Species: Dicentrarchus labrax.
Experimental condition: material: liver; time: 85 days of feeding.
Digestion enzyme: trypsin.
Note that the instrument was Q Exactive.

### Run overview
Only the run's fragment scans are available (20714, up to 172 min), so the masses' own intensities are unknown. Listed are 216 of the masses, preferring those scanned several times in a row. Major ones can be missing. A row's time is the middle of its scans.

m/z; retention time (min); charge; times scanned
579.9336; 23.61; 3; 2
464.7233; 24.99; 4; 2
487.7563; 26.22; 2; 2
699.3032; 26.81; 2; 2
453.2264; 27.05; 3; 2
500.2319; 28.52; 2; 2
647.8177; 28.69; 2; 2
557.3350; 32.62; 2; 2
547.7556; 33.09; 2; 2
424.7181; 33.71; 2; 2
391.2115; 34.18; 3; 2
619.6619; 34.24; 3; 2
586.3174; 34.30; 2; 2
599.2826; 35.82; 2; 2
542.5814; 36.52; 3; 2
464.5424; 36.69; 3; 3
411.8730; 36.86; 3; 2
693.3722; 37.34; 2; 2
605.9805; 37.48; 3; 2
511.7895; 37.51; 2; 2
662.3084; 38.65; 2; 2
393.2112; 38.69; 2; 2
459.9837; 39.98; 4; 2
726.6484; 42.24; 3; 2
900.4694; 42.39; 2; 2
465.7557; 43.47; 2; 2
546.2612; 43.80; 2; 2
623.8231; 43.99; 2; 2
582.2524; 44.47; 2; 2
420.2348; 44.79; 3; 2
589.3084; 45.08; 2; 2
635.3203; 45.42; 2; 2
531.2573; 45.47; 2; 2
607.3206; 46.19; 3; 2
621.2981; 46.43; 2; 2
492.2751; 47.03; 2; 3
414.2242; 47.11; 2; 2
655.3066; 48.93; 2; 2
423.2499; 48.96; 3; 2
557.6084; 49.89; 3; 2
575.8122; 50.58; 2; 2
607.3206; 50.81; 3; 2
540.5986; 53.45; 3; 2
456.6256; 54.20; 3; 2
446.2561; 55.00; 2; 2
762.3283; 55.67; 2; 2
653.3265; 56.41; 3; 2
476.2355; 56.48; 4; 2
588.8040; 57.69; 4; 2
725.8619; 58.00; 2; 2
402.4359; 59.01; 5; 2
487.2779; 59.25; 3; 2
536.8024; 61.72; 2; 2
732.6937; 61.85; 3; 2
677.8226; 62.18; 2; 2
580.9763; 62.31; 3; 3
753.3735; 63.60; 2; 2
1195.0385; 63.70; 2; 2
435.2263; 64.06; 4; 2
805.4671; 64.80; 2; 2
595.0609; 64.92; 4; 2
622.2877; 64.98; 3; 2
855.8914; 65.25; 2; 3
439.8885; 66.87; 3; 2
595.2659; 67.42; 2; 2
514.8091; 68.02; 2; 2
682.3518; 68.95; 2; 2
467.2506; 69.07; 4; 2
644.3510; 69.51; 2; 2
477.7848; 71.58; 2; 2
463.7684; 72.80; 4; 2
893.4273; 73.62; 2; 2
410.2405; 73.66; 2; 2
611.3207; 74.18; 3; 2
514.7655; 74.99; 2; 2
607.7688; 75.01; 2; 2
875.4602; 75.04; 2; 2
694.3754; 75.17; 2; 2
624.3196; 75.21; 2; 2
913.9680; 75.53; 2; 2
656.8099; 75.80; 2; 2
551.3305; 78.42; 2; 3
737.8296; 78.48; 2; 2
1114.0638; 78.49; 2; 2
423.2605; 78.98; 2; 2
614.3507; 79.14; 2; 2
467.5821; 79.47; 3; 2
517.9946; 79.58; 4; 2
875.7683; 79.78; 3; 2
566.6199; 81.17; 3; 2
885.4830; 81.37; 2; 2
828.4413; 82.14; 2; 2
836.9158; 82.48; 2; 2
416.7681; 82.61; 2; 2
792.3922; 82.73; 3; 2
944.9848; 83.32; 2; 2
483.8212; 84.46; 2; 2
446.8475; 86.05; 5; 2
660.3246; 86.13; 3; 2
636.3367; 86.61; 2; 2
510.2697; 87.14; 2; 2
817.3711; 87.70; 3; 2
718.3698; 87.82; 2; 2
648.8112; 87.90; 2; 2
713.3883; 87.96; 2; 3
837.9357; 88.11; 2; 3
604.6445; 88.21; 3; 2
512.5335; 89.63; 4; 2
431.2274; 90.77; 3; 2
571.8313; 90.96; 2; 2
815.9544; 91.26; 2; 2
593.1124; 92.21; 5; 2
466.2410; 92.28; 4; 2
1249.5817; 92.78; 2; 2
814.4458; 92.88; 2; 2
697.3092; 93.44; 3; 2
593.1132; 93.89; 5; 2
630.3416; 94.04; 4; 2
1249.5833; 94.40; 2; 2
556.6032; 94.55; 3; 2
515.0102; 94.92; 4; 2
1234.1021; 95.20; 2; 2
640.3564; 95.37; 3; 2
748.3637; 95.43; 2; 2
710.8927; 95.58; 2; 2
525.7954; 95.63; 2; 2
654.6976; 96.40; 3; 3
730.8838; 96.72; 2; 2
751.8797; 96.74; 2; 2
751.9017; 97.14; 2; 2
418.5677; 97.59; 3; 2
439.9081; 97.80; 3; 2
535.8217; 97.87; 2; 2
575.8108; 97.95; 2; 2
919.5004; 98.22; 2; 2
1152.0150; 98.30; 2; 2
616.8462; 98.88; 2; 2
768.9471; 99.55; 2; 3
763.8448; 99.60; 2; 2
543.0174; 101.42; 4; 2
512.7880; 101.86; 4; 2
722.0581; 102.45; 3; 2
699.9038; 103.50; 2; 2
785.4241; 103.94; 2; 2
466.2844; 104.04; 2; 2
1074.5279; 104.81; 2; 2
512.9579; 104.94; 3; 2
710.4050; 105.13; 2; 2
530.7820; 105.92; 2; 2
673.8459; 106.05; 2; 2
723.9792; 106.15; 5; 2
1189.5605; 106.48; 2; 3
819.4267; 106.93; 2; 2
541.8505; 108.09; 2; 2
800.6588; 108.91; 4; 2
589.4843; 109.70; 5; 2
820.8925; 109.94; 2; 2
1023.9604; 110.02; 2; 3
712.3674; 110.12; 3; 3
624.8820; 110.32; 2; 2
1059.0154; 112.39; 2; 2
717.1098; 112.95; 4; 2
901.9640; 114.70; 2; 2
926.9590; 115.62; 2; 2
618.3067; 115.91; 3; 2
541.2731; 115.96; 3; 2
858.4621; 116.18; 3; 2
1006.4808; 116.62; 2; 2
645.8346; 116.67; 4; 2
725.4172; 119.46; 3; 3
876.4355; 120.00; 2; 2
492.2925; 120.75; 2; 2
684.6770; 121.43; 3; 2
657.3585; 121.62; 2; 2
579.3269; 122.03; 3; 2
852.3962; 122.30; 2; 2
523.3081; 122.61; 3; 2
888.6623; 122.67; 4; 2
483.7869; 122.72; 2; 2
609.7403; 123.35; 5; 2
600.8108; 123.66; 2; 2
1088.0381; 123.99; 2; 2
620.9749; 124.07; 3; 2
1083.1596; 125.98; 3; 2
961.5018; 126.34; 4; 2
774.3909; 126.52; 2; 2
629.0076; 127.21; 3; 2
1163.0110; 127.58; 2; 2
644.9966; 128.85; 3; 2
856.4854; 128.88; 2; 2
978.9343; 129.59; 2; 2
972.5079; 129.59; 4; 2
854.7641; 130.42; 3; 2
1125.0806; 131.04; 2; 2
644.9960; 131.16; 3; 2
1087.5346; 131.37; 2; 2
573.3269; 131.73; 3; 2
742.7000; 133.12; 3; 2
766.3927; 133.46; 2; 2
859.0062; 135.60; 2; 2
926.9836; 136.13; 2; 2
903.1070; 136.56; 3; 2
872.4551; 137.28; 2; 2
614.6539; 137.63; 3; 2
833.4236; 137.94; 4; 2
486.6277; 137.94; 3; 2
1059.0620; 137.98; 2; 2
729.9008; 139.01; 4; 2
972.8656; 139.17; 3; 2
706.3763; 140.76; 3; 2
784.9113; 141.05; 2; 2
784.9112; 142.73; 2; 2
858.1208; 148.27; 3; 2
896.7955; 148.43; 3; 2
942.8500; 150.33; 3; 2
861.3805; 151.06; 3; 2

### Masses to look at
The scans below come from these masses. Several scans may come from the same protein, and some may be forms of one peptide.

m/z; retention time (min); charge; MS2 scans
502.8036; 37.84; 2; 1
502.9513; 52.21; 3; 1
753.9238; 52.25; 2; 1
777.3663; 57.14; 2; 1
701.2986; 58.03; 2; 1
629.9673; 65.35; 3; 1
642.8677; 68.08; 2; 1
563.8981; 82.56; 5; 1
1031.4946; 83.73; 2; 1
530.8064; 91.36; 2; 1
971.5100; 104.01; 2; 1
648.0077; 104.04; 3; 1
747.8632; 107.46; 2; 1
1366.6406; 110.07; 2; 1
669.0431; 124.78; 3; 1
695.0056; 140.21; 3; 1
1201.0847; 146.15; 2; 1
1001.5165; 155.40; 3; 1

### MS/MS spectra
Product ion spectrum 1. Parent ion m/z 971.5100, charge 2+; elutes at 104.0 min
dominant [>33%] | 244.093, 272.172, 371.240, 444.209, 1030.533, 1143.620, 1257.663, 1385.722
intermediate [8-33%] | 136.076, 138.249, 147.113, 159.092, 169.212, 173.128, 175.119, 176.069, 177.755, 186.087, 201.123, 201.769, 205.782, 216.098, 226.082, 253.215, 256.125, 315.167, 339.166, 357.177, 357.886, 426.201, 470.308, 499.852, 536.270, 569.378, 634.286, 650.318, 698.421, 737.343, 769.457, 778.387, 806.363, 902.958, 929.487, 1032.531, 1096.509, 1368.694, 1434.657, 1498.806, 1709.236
Best candidate: TVNELQNLTC[Carbamidomethyl]AEVVVPR, very strong
Labelled peaks:
1030.533: y9
272.172: y2
1257.663: y11
1385.722: y12
371.240: y3
1143.620: y10
444.209: b4
244.093: int NE
569.378: y5
929.487: y8
357.177: int NEL
470.308: y4
201.123: b2
173.128: a2
769.457: y7
1498.806: y13
1368.694: y12-NH3
175.119: y1
216.098: int NE-CO
315.167: b3
698.421: y6
226.082: int NE-H2O
339.166: int NEL-H2O
426.201: b4-H2O

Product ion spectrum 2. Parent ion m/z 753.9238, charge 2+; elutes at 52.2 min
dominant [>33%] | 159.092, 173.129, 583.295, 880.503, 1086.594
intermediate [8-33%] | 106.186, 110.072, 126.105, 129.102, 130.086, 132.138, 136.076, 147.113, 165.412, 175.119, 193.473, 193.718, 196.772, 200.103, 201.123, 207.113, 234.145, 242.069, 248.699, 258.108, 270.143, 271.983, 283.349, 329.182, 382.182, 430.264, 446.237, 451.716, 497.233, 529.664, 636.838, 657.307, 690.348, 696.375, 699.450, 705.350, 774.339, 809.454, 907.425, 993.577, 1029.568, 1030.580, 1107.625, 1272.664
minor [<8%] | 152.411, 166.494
Best candidate: SLQANIALIHNNAK, very strong
Labelled peaks:
880.503: y8
173.129: a2
583.295: y5
201.123: b2
129.102: y1-H2O
446.237: y4
147.113: y1
110.072: imm. H
993.577: y9
696.375: y6
636.838: b12-NH3++
329.182: b3
1107.625: y10
130.086: y1-NH3
1272.664: b12-NH3
497.233: b5-NH3
809.454: y7

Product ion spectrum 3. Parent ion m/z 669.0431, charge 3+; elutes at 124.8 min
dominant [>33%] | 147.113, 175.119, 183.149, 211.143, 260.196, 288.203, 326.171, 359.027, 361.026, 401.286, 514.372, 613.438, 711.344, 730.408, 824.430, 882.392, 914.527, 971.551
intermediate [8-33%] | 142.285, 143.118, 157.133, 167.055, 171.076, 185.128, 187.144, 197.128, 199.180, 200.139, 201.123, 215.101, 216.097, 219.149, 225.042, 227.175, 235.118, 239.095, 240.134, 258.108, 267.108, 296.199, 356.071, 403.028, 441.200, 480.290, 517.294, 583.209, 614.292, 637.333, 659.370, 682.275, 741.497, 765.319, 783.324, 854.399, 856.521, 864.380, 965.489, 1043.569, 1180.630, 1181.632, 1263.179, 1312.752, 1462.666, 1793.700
Best candidate: IPHFSELPLDDQVILLR, very strong
Labelled peaks:
514.372: y4
175.119: y1
183.149: a2
711.344: b6
971.551: y8
824.430: b7
613.438: y5
401.286: y3
288.203: y2
326.171: int PLD
211.143: b2
741.497: y6
441.200: int PLDD
856.521: y7
Likely also present: TNDDHVTVIGAGVTLHEALAAAEQLK/4 at m/z 669.10, with y1 147.113, b2 216.097, y2 260.196, y4 517.294, b5 583.209, y6 659.370, b6 682.275, y7 730.408, b7 783.324, b8 882.392, y9 914.527, y10 1043.569, y11 1180.630

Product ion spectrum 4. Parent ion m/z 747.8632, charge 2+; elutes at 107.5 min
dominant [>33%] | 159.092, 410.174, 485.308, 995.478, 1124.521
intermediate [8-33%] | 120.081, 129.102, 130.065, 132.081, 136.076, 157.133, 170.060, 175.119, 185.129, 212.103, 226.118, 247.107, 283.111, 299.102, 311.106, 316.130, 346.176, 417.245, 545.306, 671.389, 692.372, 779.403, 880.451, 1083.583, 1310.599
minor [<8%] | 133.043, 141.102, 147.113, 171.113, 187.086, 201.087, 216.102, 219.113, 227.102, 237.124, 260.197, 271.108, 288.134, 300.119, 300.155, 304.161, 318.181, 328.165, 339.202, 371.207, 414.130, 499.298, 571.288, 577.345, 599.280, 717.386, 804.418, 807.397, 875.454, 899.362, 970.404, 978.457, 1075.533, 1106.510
Best candidate: ALWEDTSFQLER, very strong
Labelled peaks:
159.092: imm. W
995.478: y8
1124.521: y9
880.451: y7
175.119: y1
779.403: y6
157.133: a2
120.081: imm. F
692.372: y5
1310.599: y10
185.129: b2
545.306: y4
417.245: y3
316.130: int WE
1106.510: y9-H2O
288.134: int WE-CO
304.161: y2
371.207: b3
978.457: y8-NH3

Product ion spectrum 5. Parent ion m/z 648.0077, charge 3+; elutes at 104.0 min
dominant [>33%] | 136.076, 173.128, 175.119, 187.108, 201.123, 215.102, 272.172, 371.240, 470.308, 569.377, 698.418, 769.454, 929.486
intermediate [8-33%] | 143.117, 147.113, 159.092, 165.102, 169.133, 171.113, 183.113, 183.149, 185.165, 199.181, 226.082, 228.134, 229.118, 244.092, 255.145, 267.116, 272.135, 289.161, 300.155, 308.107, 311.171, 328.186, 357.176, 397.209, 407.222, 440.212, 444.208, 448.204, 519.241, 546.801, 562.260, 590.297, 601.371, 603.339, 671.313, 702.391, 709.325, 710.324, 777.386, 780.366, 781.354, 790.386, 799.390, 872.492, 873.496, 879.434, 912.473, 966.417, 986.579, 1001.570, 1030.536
Same neutral mass as scan 1, at another charge and at about the same time. The peaks in common include scan 1's y2, y3, y4, y5, y6, y7, y8 and y9.
Best candidate: TVNELQNLTC[Carbamidomethyl]AEVVVPR, very strong
Labelled peaks:
173.128: a2
470.308: y4
569.377: y5
929.486: y8
698.418: y6
272.172: y2
201.123: b2
769.454: y7
175.119: y1
371.240: y3
1030.536: y9
300.155: int AEV
255.145: y2-NH3
226.082: int NE-H2O
183.113: b2-H2O
799.390: b7
357.176: int NEL
444.208: b4
244.092: int NE
228.134: int NL
912.473: b8
328.186: int EVV
229.118: int EV

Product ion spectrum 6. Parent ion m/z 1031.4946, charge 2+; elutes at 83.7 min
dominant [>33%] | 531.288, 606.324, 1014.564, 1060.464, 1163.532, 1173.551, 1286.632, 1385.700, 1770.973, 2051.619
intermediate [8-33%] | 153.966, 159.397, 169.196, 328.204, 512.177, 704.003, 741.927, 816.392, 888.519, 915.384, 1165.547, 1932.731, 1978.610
Best candidate: FDSNNVVLIEDNGNPTGTR, strong
Labelled peaks:
1385.700: y13
1286.632: y12
1060.464: y10
1173.551: y11
531.288: y5
816.392: y8

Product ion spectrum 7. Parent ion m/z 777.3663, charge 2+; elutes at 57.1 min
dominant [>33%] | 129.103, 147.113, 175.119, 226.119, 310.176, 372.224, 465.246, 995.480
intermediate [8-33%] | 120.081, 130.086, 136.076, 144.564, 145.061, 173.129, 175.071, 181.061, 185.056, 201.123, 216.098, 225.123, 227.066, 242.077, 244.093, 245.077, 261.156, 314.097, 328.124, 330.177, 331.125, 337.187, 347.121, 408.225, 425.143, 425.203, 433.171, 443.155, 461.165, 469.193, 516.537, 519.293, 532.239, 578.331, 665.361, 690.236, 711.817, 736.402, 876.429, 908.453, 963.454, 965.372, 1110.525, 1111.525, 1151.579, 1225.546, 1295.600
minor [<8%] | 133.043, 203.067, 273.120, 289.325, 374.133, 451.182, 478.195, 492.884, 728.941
Best candidate: LSQDFSNDQFPQK, very strong
Labelled peaks:
372.224: y3
129.103: y1-H2O
147.113: y1
120.081: imm. F
963.454: y8
519.293: y4
1111.525: y9 M+1
1225.546: y10
331.125: int SQD
130.086: y1-NH3
876.429: y7
1110.525: y9
201.123: b2
173.129: a2
711.817: y12-H2O++
478.195: int SQDF

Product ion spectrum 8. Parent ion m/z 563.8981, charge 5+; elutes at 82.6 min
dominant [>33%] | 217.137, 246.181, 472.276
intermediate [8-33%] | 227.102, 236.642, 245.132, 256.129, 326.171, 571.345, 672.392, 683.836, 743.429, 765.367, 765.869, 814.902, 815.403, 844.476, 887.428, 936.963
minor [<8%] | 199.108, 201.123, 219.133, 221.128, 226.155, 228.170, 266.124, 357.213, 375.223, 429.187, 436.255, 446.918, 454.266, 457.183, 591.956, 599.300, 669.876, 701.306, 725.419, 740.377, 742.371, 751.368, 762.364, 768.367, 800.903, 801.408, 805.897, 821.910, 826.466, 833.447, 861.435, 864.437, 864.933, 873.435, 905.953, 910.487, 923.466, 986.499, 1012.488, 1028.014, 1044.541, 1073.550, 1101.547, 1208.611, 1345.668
Best candidate: MIGFDHPTIPVHHQYVVTATVPEVK, very strong
Labelled peaks:
472.276: y4
217.137: a2
246.181: y2
227.102: int PE
326.171: int VPE
672.392: y6
245.132: b2
936.963: b16++
887.428: b15++
571.345: y5
743.429: y7
236.642: y4++
844.476: y8
199.108: int PT
701.306: b6
429.187: int HQY
805.897: b14++
457.183: int GFDH
826.466: y8-H2O
201.123: int VT
1012.488: b9
986.499: b17++
357.213: y3-H2O
454.266: y4-H2O
1028.014: b18-H2O++
266.124: int HQ
1345.668: b12
228.170: y2-H2O
599.300: int PVHHQ
375.223: y3
591.956: b15+++
725.419: y7-H2O
762.364: int PVHHQY
1208.611: b11

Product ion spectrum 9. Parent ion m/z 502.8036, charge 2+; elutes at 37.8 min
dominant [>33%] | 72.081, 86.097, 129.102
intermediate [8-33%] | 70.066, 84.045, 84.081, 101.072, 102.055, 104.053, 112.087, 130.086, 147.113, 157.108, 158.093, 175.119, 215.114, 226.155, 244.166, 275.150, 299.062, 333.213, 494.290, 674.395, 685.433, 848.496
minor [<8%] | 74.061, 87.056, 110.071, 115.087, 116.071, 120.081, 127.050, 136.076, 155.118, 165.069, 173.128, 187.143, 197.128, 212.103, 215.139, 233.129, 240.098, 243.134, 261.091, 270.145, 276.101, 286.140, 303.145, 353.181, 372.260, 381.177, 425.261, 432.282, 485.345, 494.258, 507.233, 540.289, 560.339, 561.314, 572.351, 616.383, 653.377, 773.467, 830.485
Best candidate: RYLGALVGR, very strong
Labelled peaks:
86.097: imm. L/I
72.081: imm. V
494.290: precursor-NH3++
175.119: y1
674.395: b6
158.093: y1-NH3
112.087: imm. R-NH3
157.108: y1-H2O
215.114: y2-NH3
848.496: y8
685.433: y7
136.076: imm. Y
773.467: b7
830.485: b8
561.314: b5
572.351: y6
303.145: b2-NH3

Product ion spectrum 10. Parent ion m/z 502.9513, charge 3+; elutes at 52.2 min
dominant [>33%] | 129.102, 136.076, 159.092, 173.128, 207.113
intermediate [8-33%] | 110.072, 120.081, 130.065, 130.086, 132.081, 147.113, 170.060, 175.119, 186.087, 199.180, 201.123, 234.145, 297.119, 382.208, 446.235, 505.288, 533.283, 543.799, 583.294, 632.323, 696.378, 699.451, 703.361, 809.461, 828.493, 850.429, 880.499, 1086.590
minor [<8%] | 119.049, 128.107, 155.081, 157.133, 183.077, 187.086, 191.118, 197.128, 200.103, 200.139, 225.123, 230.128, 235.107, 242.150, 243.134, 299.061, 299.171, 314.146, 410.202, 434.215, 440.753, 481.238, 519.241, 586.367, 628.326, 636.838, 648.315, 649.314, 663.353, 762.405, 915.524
The same neutral mass as scan 2, at another charge and at about the same time. The peaks in common include scan 2's b2, y1, y4, y5, y6, y7 and y8.
Best candidate: SLQANIALIHNNAK, very strong
Labelled peaks:
173.128: a2
129.102: y1-H2O
583.294: y5
880.499: y8
110.072: imm. H
809.461: y7
147.113: y1
696.378: y6
446.235: y4
201.123: b2
130.086: y1-NH3
382.208: b4-H2O
636.838: b12-NH3++
200.139: y2-H2O
314.146: int QAN
299.171: int ANI
440.753: y8++
Likely also present: YAWGSNELRPVSK/3 at m/z 502.93, with y2 234.145, b2 235.107, y5 586.367, y6 699.451, y7 828.493, y10 1086.590

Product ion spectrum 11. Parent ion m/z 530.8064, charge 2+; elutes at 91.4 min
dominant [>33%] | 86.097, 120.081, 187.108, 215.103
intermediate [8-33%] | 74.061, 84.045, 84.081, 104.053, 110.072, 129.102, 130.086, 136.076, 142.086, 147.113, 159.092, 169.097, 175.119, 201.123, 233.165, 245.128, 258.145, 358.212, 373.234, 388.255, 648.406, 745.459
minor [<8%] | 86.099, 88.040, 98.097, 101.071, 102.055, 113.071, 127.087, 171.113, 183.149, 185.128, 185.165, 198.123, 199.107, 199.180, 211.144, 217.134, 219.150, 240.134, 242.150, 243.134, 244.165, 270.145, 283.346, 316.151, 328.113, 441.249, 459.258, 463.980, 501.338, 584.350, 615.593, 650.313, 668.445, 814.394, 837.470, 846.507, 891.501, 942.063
Best candidate: DVTPFILQK, very strong
Labelled peaks:
187.108: a2
86.097: imm. L/I
120.081: imm. F
215.103: b2
84.081: imm. K-NH3
147.113: y1
745.459: y6
373.234: y6++
129.102: y1-H2O
358.212: int PFI
388.255: y3
74.061: imm. T
245.128: int PF
130.086: y1-NH3
648.406: y5
84.045: imm. Q-NH3
258.145: y2-NH3
201.123: int VT
217.134: int PF-CO
101.071: imm. Q
501.338: y4
846.507: y7
242.150: int LQ
171.113: int TP-CO
316.151: b3
88.040: a1
459.258: int TPFI
199.107: int TP

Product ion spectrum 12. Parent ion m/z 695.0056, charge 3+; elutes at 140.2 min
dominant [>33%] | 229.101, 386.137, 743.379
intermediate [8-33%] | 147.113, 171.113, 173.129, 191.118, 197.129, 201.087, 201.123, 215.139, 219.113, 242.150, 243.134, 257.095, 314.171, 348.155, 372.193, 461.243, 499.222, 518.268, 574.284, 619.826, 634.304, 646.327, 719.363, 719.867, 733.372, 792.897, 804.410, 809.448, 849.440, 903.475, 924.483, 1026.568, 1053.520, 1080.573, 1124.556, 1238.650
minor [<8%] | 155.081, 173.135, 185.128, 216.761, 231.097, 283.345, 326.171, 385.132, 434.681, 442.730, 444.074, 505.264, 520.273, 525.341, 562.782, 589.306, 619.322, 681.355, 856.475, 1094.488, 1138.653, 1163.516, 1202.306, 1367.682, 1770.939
Best candidate: C[Pyro-carbamidomethyl]LELFAELAEDKENYKK, moderate
Labelled peaks:
229.101: a2
386.137: b3
257.095: b2
1053.520: y8
348.155: int FAE
499.222: b4
792.897: y13++
1124.556: y9
719.867: y12++ M+1
809.448: y6
719.363: y12++
924.483: y7
619.826: y10++ M+1
849.440: y14++
314.171: int AEL
147.113: y1
562.782: y9++
681.355: y5
619.322: y10++

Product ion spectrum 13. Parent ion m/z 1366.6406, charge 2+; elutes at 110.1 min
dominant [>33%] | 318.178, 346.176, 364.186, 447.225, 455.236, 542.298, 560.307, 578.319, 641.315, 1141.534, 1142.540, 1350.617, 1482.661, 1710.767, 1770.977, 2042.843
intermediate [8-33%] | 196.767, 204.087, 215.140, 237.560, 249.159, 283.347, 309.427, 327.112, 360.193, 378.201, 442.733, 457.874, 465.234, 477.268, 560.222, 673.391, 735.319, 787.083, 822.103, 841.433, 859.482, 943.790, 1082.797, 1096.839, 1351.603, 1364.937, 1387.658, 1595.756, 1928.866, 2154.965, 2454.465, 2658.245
Best candidate: LSYITLDTDDIDPEGNETVWHNGK, strong
Labelled peaks:
346.176: b3-H2O
455.236: y4
641.315: y5
364.186: b3
560.307: b5-H2O
1142.540: y10 M+1
318.178: y3
1482.661: y13
1141.534: y10
1350.617: y12-NH3
578.319: b5
1710.767: y15
1595.756: y14
215.140: int IT
477.268: b4
841.433: y7
2154.965: y19
673.391: b6-H2O
465.234: int SYIT
378.201: int YIT
360.193: int YIT-H2O

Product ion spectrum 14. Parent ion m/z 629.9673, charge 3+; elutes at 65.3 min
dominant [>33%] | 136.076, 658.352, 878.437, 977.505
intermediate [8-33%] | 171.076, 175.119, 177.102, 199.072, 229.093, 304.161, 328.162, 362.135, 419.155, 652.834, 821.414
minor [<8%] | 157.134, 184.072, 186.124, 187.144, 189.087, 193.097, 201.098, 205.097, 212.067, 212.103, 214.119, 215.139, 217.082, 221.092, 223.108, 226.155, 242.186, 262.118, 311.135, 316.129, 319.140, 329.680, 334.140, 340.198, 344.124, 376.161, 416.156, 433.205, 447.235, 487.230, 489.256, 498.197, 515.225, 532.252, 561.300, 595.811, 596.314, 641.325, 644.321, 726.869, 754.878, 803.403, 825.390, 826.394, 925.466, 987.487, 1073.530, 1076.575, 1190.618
Best candidate: ESYGFNNVVGYPKEER, very strong
Labelled peaks:
136.076: imm. Y
977.505: y8
878.437: y7
658.352: y5
229.093: int NN
328.162: int NNV
304.161: y2
652.834: y11++
175.119: y1
362.135: b3-H2O
199.072: b2-H2O
419.155: b4-H2O
821.414: y6
177.102: int GF-CO
189.087: a2
1076.575: y9
329.680: y5++
489.256: y8++
754.878: y13++
205.097: int GF
186.124: int NV-CO
262.118: int FN
376.161: int FNN
193.097: int YG-CO
214.119: int NV
217.082: b2
433.205: y3
803.403: y6-H2O
221.092: int YG
641.325: y5-NH3
1190.618: y10
561.300: y4
596.314: y10++ M+1
319.140: int GFN
595.811: y10++
644.321: y11-NH3++
226.155: int PK
201.098: int NN-CO

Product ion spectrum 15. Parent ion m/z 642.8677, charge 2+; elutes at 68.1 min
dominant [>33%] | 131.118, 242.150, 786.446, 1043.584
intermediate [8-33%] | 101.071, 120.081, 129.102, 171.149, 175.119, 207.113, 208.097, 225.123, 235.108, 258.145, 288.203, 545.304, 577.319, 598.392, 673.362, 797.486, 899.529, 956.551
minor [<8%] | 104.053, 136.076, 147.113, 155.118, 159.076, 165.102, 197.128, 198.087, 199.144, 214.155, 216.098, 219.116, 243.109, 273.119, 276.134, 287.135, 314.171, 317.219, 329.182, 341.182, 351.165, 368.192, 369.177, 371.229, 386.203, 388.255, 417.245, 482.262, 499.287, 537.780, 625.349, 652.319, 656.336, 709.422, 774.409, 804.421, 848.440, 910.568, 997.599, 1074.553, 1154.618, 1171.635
Best candidate: IQSGLLQQELR, very strong
Labelled peaks:
1043.584: y9
786.446: y6
242.150: b2
673.362: y5
956.551: y8
225.123: b2-NH3
545.304: y4
288.203: y2
101.071: imm. Q
175.119: y1
577.319: y10-H2O++
258.145: int SGL
899.529: y7
216.098: int QS
371.229: int SGLL
417.245: y3
369.177: b4-NH3
329.182: b3
1154.618: y10-NH3
214.155: a2
656.336: y5-NH3
386.203: b4
198.087: int QS-H2O
368.192: b4-H2O
499.287: b5
273.119: int QSG
482.262: b5-NH3
1171.635: y10

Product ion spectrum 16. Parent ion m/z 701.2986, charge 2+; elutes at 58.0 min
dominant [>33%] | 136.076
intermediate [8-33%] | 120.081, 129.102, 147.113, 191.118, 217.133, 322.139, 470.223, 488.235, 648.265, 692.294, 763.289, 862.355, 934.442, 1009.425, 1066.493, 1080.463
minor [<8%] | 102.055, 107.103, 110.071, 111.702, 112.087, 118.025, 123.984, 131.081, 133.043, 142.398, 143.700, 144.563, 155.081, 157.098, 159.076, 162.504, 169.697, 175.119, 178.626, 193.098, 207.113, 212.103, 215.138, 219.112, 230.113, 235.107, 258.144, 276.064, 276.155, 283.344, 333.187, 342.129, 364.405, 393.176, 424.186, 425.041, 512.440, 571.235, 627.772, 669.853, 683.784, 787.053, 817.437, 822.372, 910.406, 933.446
Best candidate: TGYAFVDC[Carbamidomethyl]PDEK, strong
Labelled peaks:
136.076: imm. Y
488.235: y4
648.265: y5
322.139: b3
120.081: imm. F
129.102: y1-H2O
1009.425: y8
692.294: precursor-H2O++
862.355: y7
763.289: y6
191.118: int AF-CO
1080.463: y9
470.223: y4-H2O
147.113: y1
276.155: y2
393.176: b4
219.112: int AF
258.144: y2-H2O
131.081: a2
159.076: b2
342.129: int PDE
207.113: int YA-CO
133.043: imm. C(cam)
235.107: int YA
102.055: imm. E
276.064: int DC[Carbamidomethyl]

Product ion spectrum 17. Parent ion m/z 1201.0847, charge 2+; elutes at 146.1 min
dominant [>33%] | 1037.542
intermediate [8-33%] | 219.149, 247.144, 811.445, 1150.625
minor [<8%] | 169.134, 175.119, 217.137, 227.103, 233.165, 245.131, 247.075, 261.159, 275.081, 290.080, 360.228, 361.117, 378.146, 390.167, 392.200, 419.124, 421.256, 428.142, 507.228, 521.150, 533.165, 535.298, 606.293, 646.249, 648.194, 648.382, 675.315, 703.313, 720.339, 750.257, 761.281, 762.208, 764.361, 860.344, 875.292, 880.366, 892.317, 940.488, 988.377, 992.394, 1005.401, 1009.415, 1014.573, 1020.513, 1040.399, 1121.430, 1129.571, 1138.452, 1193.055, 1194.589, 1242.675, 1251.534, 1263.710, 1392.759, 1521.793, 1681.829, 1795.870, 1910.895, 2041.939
Best candidate: VFIMDNC[Carbamidomethyl]EELIPEYLNFVR, very strong
Labelled peaks:
1037.542: y8
247.144: b2
1150.625: y9
219.149: a2
811.445: y6
360.228: b3
1263.710: y10
1392.759: y11
1681.829: y13
1521.793: y12
175.119: y1
1910.895: y15
1795.870: y14
1020.513: y8-NH3
2041.939: y16
1138.452: b9
648.382: y5
535.298: y4
419.124: int C[Carbamidomethyl]EE
227.103: int PE
940.488: y7
703.313: b6-NH3
421.256: y3
275.081: int NC[Carbamidomethyl]
1121.430: b9-NH3
764.361: int PEYLNF
390.167: int PEY
880.366: b7
720.339: b6
361.117: int MDN
1009.415: b8
521.150: int MDNC[Carbamidomethyl]
233.165: int FI-CO
992.394: b8-NH3
1251.534: b10
606.293: b5
533.165: int NC[Carbamidomethyl]EE
290.080: int C[Carbamidomethyl]E
507.228: int FIMD
247.075: int MD
245.131: int IM
261.159: int FI
392.200: int FIM
217.137: int IM-CO

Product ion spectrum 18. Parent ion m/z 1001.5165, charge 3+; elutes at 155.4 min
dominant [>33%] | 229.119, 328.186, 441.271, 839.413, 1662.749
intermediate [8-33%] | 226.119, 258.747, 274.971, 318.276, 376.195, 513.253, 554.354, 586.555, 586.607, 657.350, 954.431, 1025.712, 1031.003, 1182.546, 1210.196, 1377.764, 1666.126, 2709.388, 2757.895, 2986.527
Best candidate: DLVILLFETALLSSGFTLDDPQTHSNR, strong
Labelled peaks:
839.413: y7
328.186: b3
229.119: b2
441.271: b4
554.354: b5
513.253: y4
954.431: y8
376.195: y3
1182.546: y10
226.119: int PQ

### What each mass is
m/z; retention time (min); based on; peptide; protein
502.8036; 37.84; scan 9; RYLGALVGR; galm
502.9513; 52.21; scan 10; SLQANIALIHNNAK; Zgc:136858 (A0A8P4K9H6)
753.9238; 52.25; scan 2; SLQANIALIHNNAK; Zgc:136858 (A0A8P4K9H6)
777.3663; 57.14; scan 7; LSQDFSNDQFPQK; got1
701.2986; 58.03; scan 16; TGYAFVDC[Carbamidomethyl]PDEK; igf2bp3
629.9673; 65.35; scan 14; ESYGFNNVVGYPKEER; dmgdh
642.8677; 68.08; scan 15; IQSGLLQQELR; NAD(P)(+)--arginine ADP-ribosyltransferase (A0A8C4E7F5)
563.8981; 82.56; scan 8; MIGFDHPTIPVHHQYVVTATVPEVK; dmgdh
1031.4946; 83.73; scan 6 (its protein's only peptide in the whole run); FDSNNVVLIEDNGNPTGTR; mrpl14 (rests on one peptide)
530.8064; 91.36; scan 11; DVTPFILQK; Zgc:136858 (A0A8P4K9H6)
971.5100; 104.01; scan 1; TVNELQNLTC[Carbamidomethyl]AEVVVPR; igf2bp3
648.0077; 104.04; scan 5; TVNELQNLTC[Carbamidomethyl]AEVVVPR; igf2bp3
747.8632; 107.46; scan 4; ALWEDTSFQLER; pfas
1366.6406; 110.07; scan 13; LSYITLDTDDIDPEGNETVWHNGK; dmgdh
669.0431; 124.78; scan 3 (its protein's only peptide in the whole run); IPHFSELPLDDQVILLR; rxrgb (rests on one peptide)
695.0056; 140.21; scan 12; C[Pyro-carbamidomethyl]LELFAELAEDKENYKK (uncertain); Heat shock protein 90, alpha (cytosolic), class B member 1 (A0A8C4IHT6), if the peptide is right
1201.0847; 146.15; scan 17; VFIMDNC[Carbamidomethyl]EELIPEYLNFVR; Heat shock protein 90, alpha (cytosolic), class B member 1 (A0A8C4IHT6)
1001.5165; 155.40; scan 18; DLVILLFETALLSSGFTLDDPQTHSNR; a variant or close relative of Heat shock protein 90, alpha (cytosolic), class B member 1 (A0A8C4IHT6)

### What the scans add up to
- Scans 1, 5 and 16: 2 peptides of Insulin-like growth factor 2 mRNA binding protein 3 (igf2bp3, A0A8C4EHL6). These scans cover residues 37-48 and 535-551 of its 606 residues.
- Scans 2, 10 and 11: 2 peptides of Zgc:136858 (A0A8P4K9H6). These scans cover residues 387-395 and 404-417 of its 801 residues.
- Scans 8, 13 and 14: 3 peptides of Dimethylglycine dehydrogenase, mitochondrial (dmgdh, A0A8C4DC00). These scans cover residues 263-287, 452-467 and 777-800 of its 870 residues.
- Scans 17 and 18: 2 peptides of Heat shock protein 90, alpha (cytosolic), class B member 1 (A0A8C4IHT6) or of its close relatives. Scan 12 may belong here too.